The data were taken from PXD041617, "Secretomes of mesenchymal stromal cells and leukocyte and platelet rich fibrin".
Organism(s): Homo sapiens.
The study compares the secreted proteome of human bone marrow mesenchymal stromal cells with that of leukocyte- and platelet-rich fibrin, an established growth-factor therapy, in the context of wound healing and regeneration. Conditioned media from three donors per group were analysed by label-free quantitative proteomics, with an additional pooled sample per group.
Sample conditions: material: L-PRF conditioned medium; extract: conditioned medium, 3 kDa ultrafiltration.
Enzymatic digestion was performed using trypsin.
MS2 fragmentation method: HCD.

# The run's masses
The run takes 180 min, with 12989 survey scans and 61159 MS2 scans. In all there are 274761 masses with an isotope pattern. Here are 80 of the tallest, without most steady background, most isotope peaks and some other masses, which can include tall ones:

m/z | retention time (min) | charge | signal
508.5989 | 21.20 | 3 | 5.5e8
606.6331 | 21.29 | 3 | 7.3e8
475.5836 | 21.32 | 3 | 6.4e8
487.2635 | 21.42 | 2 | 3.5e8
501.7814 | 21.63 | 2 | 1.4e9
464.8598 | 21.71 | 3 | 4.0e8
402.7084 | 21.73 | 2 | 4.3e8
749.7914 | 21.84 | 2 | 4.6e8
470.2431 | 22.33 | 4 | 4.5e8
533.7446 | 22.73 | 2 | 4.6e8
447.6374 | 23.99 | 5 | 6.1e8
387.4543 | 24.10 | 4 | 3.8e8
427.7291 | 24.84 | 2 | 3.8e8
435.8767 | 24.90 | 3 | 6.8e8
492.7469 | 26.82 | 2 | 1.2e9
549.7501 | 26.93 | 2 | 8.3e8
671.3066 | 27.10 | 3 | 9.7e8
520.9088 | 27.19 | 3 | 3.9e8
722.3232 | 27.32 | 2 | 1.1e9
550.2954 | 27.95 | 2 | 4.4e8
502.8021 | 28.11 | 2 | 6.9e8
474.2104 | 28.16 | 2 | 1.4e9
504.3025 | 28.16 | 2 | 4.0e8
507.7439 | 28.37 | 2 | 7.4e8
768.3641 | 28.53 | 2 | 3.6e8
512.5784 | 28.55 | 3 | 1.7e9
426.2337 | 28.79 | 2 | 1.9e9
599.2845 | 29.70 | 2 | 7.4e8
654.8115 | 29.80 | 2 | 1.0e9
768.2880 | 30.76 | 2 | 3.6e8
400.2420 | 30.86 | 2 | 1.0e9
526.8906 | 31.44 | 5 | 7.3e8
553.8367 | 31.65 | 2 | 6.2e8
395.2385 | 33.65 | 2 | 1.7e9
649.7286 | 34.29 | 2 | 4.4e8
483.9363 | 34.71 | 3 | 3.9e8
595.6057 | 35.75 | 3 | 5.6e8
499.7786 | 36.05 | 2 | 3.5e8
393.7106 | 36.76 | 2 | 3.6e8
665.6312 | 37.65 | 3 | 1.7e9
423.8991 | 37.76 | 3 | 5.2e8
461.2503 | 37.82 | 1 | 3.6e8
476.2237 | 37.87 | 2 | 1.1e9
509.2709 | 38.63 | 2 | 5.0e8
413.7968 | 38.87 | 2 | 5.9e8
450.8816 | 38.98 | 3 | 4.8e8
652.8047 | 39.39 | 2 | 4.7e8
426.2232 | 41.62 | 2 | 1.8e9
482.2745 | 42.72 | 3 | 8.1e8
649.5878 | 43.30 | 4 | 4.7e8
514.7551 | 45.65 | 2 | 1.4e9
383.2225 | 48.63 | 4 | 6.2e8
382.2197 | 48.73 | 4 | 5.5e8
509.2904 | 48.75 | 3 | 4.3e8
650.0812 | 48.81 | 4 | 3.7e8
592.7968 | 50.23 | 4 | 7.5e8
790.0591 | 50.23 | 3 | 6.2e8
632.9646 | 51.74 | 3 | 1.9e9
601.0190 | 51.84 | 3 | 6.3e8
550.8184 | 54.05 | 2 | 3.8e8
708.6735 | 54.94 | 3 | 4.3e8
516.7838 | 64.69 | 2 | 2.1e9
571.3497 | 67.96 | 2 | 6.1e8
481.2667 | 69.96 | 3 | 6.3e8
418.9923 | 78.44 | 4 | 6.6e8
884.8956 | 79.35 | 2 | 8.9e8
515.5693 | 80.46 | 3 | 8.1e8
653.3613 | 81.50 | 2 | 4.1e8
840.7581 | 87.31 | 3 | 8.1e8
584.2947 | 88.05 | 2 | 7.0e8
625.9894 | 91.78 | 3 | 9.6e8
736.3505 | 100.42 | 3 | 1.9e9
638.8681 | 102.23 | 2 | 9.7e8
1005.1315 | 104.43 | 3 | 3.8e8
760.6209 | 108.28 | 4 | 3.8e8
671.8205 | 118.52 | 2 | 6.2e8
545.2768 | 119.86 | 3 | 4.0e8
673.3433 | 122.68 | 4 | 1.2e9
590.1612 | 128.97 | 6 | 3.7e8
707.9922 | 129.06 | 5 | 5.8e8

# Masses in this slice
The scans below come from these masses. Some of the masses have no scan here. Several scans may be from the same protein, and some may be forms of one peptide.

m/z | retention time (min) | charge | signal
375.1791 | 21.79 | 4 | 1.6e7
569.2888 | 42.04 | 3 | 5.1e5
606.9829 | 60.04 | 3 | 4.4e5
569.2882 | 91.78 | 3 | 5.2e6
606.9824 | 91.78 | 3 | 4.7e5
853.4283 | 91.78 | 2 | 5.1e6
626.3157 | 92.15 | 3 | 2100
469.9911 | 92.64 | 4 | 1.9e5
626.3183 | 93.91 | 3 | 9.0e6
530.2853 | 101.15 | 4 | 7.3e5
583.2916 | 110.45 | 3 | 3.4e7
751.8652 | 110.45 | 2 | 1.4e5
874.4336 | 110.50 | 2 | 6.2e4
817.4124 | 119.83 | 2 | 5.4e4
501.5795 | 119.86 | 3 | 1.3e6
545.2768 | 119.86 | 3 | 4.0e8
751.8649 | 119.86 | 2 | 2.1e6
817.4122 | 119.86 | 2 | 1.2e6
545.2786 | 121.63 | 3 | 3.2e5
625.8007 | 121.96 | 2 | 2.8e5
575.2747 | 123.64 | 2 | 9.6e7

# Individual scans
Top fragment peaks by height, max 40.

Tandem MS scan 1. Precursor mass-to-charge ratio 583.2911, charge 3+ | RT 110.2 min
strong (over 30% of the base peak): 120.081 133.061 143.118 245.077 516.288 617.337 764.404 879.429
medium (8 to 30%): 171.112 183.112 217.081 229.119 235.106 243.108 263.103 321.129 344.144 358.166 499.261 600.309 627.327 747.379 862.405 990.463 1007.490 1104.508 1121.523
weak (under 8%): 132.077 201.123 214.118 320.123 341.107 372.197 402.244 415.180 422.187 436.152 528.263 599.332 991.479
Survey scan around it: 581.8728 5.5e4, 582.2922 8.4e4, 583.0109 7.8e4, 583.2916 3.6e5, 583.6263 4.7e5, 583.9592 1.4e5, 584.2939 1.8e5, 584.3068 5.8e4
Fragment ions: 133.061 (y1), 402.244 (y3), 516.288 (y4), 617.337 (y5), 764.404 (y6), 879.429 (y7), 1007.490 (y8), 1121.523 (y9), 171.112 (b2), 528.263 (b5), 627.327 (b6), 229.119 (y2-NH3), 499.261 (y4-NH3), 599.332 (y5-H2O), 600.309 (y5-NH3), 747.379 (y6-NH3), 862.405 (y7-NH3), 990.463 (y8-NH3), 1104.508 (y9-NH3), 143.118 (a2), 214.118 (internal VN), 217.081 (internal DE-CO), 235.106 (internal DF-CO), 243.108 (internal NQ), 245.077 (internal DE), 263.103 (internal DF), 344.144 (internal DEV), 372.197 (internal TNR), 120.081 (immonium F)
Candidate peptides:
* GLIDEVNQDFTNRIN (0.99)
Protein: Fibrinogen alpha chain (FGA, P02671)

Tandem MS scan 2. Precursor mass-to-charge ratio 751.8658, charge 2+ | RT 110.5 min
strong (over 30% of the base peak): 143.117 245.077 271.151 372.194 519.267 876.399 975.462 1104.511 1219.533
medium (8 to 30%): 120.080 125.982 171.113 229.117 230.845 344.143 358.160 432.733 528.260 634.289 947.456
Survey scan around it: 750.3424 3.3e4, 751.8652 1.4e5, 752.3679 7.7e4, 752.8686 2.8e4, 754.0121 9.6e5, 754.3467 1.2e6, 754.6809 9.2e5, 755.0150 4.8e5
Compared with scan 1, the neutral mass is about 245.13 Da lighter. Shared peaks include scan 1's b2 and b5. Moved by the same mass: scan 1's y5 to 372.194 (y3 here), y6 to 519.267 (y4 here), y7 to 634.289 (y5 here), y9 to 876.399 (y7 here).
Fragment ions: 372.194 (y3), 519.267 (y4), 634.289 (y5), 876.399 (y7), 975.462 (y8), 1104.511 (y9), 1219.533 (y10), 171.113 (b2), 528.260 (b5), 271.151 (y2-H2O), 143.117 (a2), 229.117 (internal ID), 245.077 (internal DE), 344.143 (internal DEV), 358.160 (internal IDE), 120.080 (immonium F)
Candidate peptides:
* GLIDEVNQDFT[Dehydrated]NR (0.75)
* other (0.25)
Protein: Fibrinogen alpha chain (FGA, P02671), if the peptide is right

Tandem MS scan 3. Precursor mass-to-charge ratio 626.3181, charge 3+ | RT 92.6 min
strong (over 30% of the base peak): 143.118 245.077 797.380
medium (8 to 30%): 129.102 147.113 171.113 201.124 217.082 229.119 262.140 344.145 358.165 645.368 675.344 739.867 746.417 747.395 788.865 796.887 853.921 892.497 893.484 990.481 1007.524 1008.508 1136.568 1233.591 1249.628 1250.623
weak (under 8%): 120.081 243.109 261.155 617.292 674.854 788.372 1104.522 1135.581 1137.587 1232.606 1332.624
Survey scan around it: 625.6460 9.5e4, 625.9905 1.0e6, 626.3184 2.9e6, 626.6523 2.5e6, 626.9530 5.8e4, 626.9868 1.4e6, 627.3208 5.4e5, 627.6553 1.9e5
Fragment ions: 147.113 (y1), 262.140 (y2), 645.368 (y5), 746.417 (y6), 893.484 (y7), 1008.508 (y8), 1136.568 (y9), 1250.623 (y10), 675.344 (y11 2+), 739.867 (y12 2+), 797.380 (y13 2+), 853.921 (y14 2+), 171.113 (b2), 129.102 (y1-H2O), 1232.606 (y10-H2O), 1233.591 (y10-NH3), 617.292 (y10-NH3 2+), 788.372 (y13-H2O 2+), 788.865 (y13-NH3 2+), 143.118 (a2), 201.124 (internal ID-CO), 217.082 (internal DE-CO), 229.119 (internal ID), 243.109 (internal NQ), 245.077 (internal DE), 344.145 (internal DEV), 120.081 (immonium F)
Candidate peptides:
* GLIDEVNQDFTNRIN[Deamidated]K (0.50)
* GLIDEVNQDFTN[Deamidated]RINK (0.50)
The peaks do not settle the modification site.
Protein: Fibrinogen alpha chain (FGA, P02671)

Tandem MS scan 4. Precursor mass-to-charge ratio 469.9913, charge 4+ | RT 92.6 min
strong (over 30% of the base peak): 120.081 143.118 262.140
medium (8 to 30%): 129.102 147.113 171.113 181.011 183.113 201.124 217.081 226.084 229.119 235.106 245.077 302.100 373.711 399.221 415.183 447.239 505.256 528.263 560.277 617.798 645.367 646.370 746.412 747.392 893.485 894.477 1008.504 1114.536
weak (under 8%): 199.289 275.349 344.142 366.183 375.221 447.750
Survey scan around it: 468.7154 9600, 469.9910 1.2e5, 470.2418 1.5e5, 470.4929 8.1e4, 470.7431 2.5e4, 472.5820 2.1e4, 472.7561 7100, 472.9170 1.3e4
Against scan 1, the neutral mass is about 129.08 Da heavier. The peaks in common include scan 1's b2 and b5. Moved by the same mass: that scan's y1 to 262.140 (y2 here), y4 to 645.367 (y5 here), y5 to 746.412 (y6 here), y6 to 893.485 (y7 here), y7 to 1008.504 (y8 here).
Fragment ions: 147.113 (y1), 262.140 (y2), 375.221 (y3), 645.367 (y5), 746.412 (y6), 373.711 (y6 2+), 893.485 (y7), 447.239 (y7 2+), 1008.504 (y8), 171.113 (b2), 399.221 (b4), 528.263 (b5), 129.102 (y1-H2O), 560.277 (y9-NH3 2+), 143.118 (a2), 201.124 (internal ID-CO), 217.081 (internal DE-CO), 229.119 (internal ID), 245.077 (internal DE), 344.142 (internal DEV), 120.081 (immonium F)
Candidate peptides:
* GLIDEVNQDFTNRIN[Deamidated]K (0.70)
* GLIDEVNQDFTN[Deamidated]RINK (0.25)
The peaks do not settle the modification site.
Protein: Fibrinogen alpha chain (FGA, P02671)

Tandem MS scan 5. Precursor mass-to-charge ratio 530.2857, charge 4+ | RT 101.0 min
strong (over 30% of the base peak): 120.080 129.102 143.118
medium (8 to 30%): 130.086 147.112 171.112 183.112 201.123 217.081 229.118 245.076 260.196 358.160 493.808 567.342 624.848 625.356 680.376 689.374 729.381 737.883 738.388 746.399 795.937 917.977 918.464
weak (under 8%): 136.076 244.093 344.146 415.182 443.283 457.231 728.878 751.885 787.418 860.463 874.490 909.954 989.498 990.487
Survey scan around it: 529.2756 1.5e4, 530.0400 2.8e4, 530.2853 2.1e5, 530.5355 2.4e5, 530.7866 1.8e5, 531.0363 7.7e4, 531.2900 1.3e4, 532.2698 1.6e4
Fragment ions: 147.112 (y1), 260.196 (y2), 443.283 (y7 2+), 493.808 (y8 2+), 567.342 (y9 2+), 624.848 (y10 2+), 689.374 (y11 2+), 746.399 (y12 2+), 795.937 (y13 2+), 860.463 (y14 2+), 171.112 (b2), 129.102 (y1-H2O), 130.086 (y1-NH3), 680.376 (y11-H2O 2+), 737.883 (y12-NH3 2+), 787.418 (y13-NH3 2+), 143.118 (a2), 201.123 (internal ID-CO), 217.081 (internal DE-CO), 229.118 (internal ID), 244.093 (internal NQ[Deamidated]), 245.076 (internal DE), 344.146 (internal DEV), 358.160 (internal IDE), 457.231 (internal IDEV), 120.080 (immonium F), 625.356 (y10 2+ M+1), 738.388 (y12-NH3 2+ M+1)
Candidate peptides:
* GLIDEVNQ[Deamidated]DFTNRINKLK (0.80)
* GLIDEVN[Deamidated]QDFTNRINKLK (0.15)
The peaks do not settle the modification site.
Protein: Fibrinogen alpha chain (FGA, P02671)

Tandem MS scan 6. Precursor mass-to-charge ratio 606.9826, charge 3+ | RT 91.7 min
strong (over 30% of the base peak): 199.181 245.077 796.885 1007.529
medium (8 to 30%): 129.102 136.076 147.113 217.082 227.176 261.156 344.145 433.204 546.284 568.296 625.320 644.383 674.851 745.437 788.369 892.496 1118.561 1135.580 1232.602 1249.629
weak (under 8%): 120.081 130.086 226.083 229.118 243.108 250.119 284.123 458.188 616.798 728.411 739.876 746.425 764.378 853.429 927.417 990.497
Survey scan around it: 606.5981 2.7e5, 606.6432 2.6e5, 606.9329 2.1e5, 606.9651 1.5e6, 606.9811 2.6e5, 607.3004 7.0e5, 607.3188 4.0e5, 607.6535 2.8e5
Fragment ions: 147.113 (y1), 261.156 (y2), 644.383 (y5), 745.437 (y6), 892.496 (y7), 1007.529 (y8), 1135.580 (y9), 568.296 (y9 2+), 1249.629 (y10), 625.320 (y10 2+), 674.851 (y11 2+), 796.885 (y13 2+), 853.429 (y14 2+), 227.176 (b2), 129.102 (y1-H2O), 130.086 (y1-NH3), 728.411 (y6-NH3), 990.497 (y8-NH3), 1118.561 (y9-NH3), 1232.602 (y10-NH3), 616.798 (y10-NH3 2+), 788.369 (y13-NH3 2+), 199.181 (a2), 217.082 (internal DE-CO), 229.118 (internal ID), 243.108 (internal NQ), 245.077 (internal DE), 344.145 (internal DEV), 458.188 (internal DEVN), 120.081 (immonium F)
Candidate peptides:
* LIDEVNQDFTNRINK (0.99)
Protein: Fibrinogen alpha chain (FGA, P02671)

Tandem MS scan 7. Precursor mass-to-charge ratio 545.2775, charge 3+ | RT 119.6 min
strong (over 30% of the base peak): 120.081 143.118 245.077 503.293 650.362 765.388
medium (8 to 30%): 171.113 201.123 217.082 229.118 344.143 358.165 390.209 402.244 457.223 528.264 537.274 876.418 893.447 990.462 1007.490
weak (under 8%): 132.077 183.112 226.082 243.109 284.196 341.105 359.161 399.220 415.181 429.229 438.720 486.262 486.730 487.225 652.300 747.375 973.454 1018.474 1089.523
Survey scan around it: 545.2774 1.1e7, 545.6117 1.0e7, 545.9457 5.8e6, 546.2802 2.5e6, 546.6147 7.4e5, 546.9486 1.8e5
Against scan 1, the neutral mass is about 114.04 Da lighter. Shared peaks include that scan's b2 and b5. Shifted by that mass: scan 1's y4 to 402.244 (y3 here), y5 to 503.293 (y4 here), y6 to 650.362 (y5 here), y7 to 765.388 (y6 here), y8 to 893.447 (y7 here).
Fragment ions: 402.244 (y3), 503.293 (y4), 650.362 (y5), 765.388 (y6), 893.447 (y7), 1007.490 (y8), 171.113 (b2), 284.196 (b3), 399.220 (b4), 528.264 (b5), 486.262 (y4-NH3), 747.375 (y6-H2O), 876.418 (y7-NH3), 990.462 (y8-NH3), 1089.523 (y9-NH3), 143.118 (a2), 201.123 (internal ID-CO), 217.082 (internal DE-CO), 229.118 (internal ID), 243.109 (internal NQ), 245.077 (internal DE), 344.143 (internal DEV), 120.081 (immonium F)
Candidate peptides:
* GLIDEVNQDFTNRI (0.99)
Protein: Fibrinogen alpha chain (FGA, P02671)

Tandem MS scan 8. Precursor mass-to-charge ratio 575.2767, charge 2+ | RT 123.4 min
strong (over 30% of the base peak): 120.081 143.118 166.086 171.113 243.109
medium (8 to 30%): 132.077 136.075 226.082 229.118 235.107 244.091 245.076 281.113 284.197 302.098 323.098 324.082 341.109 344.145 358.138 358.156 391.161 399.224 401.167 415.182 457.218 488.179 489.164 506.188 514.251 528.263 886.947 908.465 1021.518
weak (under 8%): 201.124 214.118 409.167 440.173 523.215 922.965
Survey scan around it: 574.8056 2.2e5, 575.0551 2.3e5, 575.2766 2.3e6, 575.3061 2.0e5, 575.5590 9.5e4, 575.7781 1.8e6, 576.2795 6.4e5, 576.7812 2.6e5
Against scan 7, the neutral mass is about 484.27 Da lighter. Shared peaks include scan 7's b2, b3, b4 and b5. Shifted by that mass: that scan's y5 to 166.086 (y1 here), y6 to 281.113 (y2 here), y8 to 523.215 (y4 here).
Fragment ions: 166.086 (y1), 281.113 (y2), 523.215 (y4), 171.113 (b2), 284.197 (b3), 399.224 (b4), 528.263 (b5), 391.161 (y3-H2O), 506.188 (y4-NH3), 143.118 (a2), 201.124 (internal ID-CO), 214.118 (internal VN), 229.118 (internal ID), 243.109 (internal NQ), 244.091 (internal QD), 245.076 (internal DE), 344.145 (internal DEV), 358.138 (internal NQD), 120.081 (immonium F)
Candidate peptides:
* GLIDEVNQDF (0.99)
Protein: Fibrinogen alpha chain (FGA, P02671)

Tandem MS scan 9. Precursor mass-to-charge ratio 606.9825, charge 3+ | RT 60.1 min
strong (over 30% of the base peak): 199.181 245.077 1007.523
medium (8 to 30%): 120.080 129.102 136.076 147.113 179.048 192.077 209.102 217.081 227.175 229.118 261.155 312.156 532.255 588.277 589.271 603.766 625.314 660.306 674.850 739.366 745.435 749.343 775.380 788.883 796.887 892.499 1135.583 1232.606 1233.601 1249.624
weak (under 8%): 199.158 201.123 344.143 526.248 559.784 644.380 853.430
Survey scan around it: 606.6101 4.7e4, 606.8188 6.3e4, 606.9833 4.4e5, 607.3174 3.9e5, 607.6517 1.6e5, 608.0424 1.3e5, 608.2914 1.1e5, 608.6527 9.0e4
Same precursor as scan 6, but 32 min earlier. The peaks in common include that scan's y7, y8, y9, y10, y10 2+, y11 2+, y13 2+ and y14 2+.
Fragment ions: 147.113 (y1), 261.155 (y2), 644.380 (y5), 745.435 (y6), 892.499 (y7), 1007.523 (y8), 1135.583 (y9), 1249.624 (y10), 625.314 (y10 2+), 674.850 (y11 2+), 739.366 (y12 2+), 796.887 (y13 2+), 853.430 (y14 2+), 227.175 (b2), 129.102 (y1-H2O), 559.784 (y9-NH3 2+), 1232.606 (y10-NH3), 199.181 (a2), 201.123 (internal ID-CO), 217.081 (internal DE-CO), 229.118 (internal ID), 245.077 (internal DE), 344.143 (internal DEV), 120.080 (immonium F), 1233.601 (y10-NH3 M+1)
Candidate peptides:
* LIDEVNQDFTNRINK (0.99)
Protein: Fibrinogen alpha chain (FGA, P02671)

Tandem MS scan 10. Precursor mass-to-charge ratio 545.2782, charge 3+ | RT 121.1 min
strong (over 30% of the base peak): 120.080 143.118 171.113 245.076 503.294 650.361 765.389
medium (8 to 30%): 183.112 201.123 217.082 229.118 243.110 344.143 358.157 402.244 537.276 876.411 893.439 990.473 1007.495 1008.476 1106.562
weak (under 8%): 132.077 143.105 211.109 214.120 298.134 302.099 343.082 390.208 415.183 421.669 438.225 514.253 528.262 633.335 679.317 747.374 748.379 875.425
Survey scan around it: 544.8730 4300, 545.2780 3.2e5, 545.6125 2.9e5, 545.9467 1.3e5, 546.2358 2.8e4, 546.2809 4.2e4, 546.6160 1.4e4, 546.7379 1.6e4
The same precursor as scan 7. The peaks in common include scan 7's b2, b5, y3, y4, y5, y6, y7 and y8.
Fragment ions: 402.244 (y3), 503.294 (y4), 650.361 (y5), 765.389 (y6), 893.439 (y7), 1007.495 (y8), 1106.562 (y9), 171.113 (b2), 528.262 (b5), 633.335 (y5-NH3), 747.374 (y6-H2O), 875.425 (y7-H2O), 876.411 (y7-NH3), 438.225 (y7-H2O 2+), 990.473 (y8-NH3), 143.118 (a2), 201.123 (internal ID-CO), 214.120 (internal VN), 217.082 (internal DE-CO), 229.118 (internal ID), 243.110 (internal NQ), 245.076 (internal DE), 344.143 (internal DEV), 120.080 (immonium F)
Candidate peptides:
* GLIDEVNQDFTNRI (0.99)
Protein: Fibrinogen alpha chain (FGA, P02671)

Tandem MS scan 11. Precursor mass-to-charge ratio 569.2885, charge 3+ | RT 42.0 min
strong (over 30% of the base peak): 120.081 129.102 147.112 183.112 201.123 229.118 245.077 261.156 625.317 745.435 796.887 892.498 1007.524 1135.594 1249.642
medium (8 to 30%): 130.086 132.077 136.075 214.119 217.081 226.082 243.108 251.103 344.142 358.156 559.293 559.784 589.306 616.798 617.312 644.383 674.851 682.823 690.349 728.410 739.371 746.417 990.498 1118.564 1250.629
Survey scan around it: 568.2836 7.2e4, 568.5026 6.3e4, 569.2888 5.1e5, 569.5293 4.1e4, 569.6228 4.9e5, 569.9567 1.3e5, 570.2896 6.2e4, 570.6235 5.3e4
Relative to scan 9, this peptide measures about 113.08 Da lighter. Shared peaks include that scan's y7, y8, y9, y10, y10 2+, y11 2+, y12 2+ and y13 2+.
Fragment ions: 147.112 (y1), 261.156 (y2), 644.383 (y5), 745.435 (y6), 892.498 (y7), 1007.524 (y8), 1135.594 (y9), 1249.642 (y10), 625.317 (y10 2+), 674.851 (y11 2+), 739.371 (y12 2+), 796.887 (y13 2+), 229.118 (b2), 358.156 (b3), 129.102 (y1-H2O), 130.086 (y1-NH3), 728.410 (y6-NH3), 990.498 (y8-NH3), 1118.564 (y9-NH3), 559.293 (y9-H2O 2+), 559.784 (y9-NH3 2+), 616.798 (y10-NH3 2+), 201.123 (a2), 214.119 (internal VN), 217.081 (internal DE-CO), 243.108 (internal NQ), 245.077 (internal DE), 344.142 (internal DEV), 120.081 (immonium F)
Candidate peptides:
* IDEVNQDFTNRINK (0.99)
Protein: Fibrinogen alpha chain (FGA, P02671)

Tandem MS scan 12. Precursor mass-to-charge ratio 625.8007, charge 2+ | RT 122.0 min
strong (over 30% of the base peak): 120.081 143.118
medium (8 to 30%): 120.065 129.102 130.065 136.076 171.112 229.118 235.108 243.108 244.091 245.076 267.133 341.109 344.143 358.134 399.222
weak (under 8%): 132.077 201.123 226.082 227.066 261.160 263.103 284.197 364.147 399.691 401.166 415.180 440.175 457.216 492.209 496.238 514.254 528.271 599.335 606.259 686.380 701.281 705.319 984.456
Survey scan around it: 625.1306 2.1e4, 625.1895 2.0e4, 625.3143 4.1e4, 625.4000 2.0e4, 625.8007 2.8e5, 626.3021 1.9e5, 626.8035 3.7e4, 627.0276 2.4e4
Compared with scan 8, this peptide measures about 101.05 Da heavier. The peaks in common include scan 8's b2, b3 and b4. Shifted by that mass: that scan's y1 to 267.133 (y2 here).
Fragment ions: 120.065 (y1), 267.133 (y2), 171.112 (b2), 284.197 (b3), 399.222 (b4), 984.456 (b9), 364.147 (y3-H2O), 492.209 (y4-H2O), 705.319 (y6-H2O), 143.118 (a2), 201.123 (internal ID-CO), 227.066 (internal DE-H2O), 229.118 (internal ID), 235.108 (internal DF-CO), 243.108 (internal NQ), 244.091 (internal QD), 245.076 (internal DE), 263.103 (internal DF), 344.143 (internal DEV), 358.134 (internal NQD), 120.081 (immonium F)
Candidate peptides:
* GLIDEVNQDFT (0.99)
Protein: Fibrinogen alpha chain (FGA, P02671)

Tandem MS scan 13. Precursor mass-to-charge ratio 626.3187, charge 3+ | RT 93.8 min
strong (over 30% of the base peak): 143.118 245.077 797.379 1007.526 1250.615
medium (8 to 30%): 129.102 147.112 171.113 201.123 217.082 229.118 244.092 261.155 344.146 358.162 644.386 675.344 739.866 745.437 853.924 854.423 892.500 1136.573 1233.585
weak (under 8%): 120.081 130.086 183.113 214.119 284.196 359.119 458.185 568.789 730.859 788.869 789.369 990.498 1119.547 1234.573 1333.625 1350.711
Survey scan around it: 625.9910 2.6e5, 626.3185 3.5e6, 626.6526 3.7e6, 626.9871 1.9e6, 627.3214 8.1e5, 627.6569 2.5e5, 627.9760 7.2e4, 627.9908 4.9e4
Compared with scan 6, the neutral mass is about 58.01 Da heavier. The peaks in common include scan 6's y1, y2, y5, y6, y7 and y8.
Fragment ions: 147.112 (y1), 261.155 (y2), 644.386 (y5), 745.437 (y6), 892.500 (y7), 1007.526 (y8), 1136.573 (y9), 568.789 (y9 2+), 1250.615 (y10), 675.344 (y11 2+), 739.866 (y12 2+), 797.379 (y13 2+), 853.924 (y14 2+), 171.113 (b2), 284.196 (b3), 129.102 (y1-H2O), 130.086 (y1-NH3), 990.498 (y8-NH3), 1119.547 (y9-NH3), 730.859 (y12-H2O 2+), 788.869 (y13-NH3 2+), 143.118 (a2), 201.123 (internal ID-CO), 214.119 (internal VN), 217.082 (internal DE-CO), 229.118 (internal ID), 244.092 (internal NQ[Deamidated]), 245.077 (internal DE), 344.146 (internal DEV), 358.162 (internal IDE), 359.119 (internal NQ[Deamidated]D), 120.081 (immonium F), 789.369 (y13-NH3 2+ M+1), 854.423 (y14 2+ M+1)
Candidate peptides:
* GLIDEVNQ[Deamidated]DFTNRINK (0.99)
Protein: Fibrinogen alpha chain (FGA, P02671)

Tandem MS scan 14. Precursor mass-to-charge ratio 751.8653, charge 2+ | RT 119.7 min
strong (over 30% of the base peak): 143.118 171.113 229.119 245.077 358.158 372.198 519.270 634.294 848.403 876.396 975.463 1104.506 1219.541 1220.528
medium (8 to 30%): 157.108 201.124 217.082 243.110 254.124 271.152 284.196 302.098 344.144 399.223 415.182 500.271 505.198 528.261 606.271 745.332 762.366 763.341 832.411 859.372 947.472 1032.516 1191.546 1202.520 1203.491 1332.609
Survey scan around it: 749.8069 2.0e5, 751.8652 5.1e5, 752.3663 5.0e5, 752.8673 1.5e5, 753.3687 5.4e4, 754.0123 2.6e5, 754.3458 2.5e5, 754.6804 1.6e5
Fragment ions: none
Candidate peptides: unknown

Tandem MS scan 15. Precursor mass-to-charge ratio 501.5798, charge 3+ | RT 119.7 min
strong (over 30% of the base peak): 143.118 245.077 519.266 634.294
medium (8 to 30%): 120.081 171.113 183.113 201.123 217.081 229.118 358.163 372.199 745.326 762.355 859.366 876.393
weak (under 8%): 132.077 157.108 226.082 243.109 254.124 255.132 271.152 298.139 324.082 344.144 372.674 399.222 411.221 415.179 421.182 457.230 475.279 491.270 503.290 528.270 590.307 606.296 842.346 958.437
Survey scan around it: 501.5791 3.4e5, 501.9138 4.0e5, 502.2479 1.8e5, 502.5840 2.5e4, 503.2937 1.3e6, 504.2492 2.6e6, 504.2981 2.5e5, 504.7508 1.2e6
Fragment ions: none
Candidate peptides: unidentified

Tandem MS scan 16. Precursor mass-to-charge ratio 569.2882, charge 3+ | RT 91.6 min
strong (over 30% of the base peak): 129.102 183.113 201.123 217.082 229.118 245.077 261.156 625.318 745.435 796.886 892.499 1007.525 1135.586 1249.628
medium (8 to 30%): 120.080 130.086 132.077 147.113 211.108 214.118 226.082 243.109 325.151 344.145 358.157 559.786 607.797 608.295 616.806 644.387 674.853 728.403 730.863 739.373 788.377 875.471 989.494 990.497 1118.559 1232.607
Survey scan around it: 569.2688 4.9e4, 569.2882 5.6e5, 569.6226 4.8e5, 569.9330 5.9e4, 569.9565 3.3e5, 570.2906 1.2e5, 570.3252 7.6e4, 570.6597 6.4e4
Same precursor as scan 11, but 50 min later. The peaks in common include scan 11's y7, y8, y9, y10, y10 2+, y11 2+, y12 2+ and y13 2+.
Fragment ions: 147.113 (y1), 261.156 (y2), 644.387 (y5), 745.435 (y6), 892.499 (y7), 1007.525 (y8), 1135.586 (y9), 1249.628 (y10), 625.318 (y10 2+), 674.853 (y11 2+), 739.373 (y12 2+), 796.886 (y13 2+), 229.118 (b2), 358.157 (b3), 129.102 (y1-H2O), 130.086 (y1-NH3), 728.403 (y6-NH3), 875.471 (y7-NH3), 990.497 (y8-NH3), 1118.559 (y9-NH3), 559.786 (y9-NH3 2+), 1232.607 (y10-NH3), 616.806 (y10-NH3 2+), 730.863 (y12-NH3 2+), 788.377 (y13-NH3 2+), 211.108 (b2-H2O), 201.123 (a2), 214.118 (internal VN), 217.082 (internal DE-CO), 243.109 (internal NQ), 245.077 (internal DE), 344.145 (internal DEV), 120.080 (immonium F)
Candidate peptides:
* IDEVNQDFTNRINK (0.99)
Protein: Fibrinogen alpha chain (FGA, P02671)

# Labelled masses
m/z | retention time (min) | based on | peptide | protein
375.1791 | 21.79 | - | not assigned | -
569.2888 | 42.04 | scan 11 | IDEVNQDFTNRINK | FGA
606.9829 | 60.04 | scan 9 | LIDEVNQDFTNRINK | FGA
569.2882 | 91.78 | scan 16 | IDEVNQDFTNRINK | FGA
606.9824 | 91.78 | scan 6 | LIDEVNQDFTNRINK | FGA
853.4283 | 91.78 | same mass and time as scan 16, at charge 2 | IDEVNQDFTNRINK | FGA
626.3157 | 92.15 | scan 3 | GLIDEVNQDFTNRIN[Deamidated]K (site uncertain) | FGA
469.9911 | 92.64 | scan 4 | GLIDEVNQDFTNRIN[Deamidated]K (site uncertain) | FGA
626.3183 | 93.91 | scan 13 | GLIDEVNQ[Deamidated]DFTNRINK | FGA
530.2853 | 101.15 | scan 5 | GLIDEVNQ[Deamidated]DFTNRINKLK (site uncertain) | FGA
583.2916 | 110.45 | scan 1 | GLIDEVNQDFTNRIN | FGA
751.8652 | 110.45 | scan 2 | GLIDEVNQDFT[Dehydrated]NR (uncertain) | FGA, if the peptide is right
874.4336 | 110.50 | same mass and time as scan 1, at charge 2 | GLIDEVNQDFTNRIN | FGA
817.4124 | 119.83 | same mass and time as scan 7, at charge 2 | GLIDEVNQDFTNRI | FGA
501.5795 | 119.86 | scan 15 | not assigned | -
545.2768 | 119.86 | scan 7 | GLIDEVNQDFTNRI | FGA
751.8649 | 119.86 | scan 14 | not assigned | -
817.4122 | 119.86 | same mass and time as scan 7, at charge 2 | GLIDEVNQDFTNRI | FGA
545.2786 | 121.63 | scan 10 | GLIDEVNQDFTNRI | FGA
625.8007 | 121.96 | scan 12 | GLIDEVNQDFT | FGA
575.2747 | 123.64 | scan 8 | GLIDEVNQDF | FGA

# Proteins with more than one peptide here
- Scans 1, 3, 4, 5, 6, 7, 8, 9, 10, 11, 12, 13 and 16: 8 peptides of Fibrinogen alpha chain (FGA, P02671). These scans cover residues 72-89 of its 866 residues. Scan 2 may belong here too.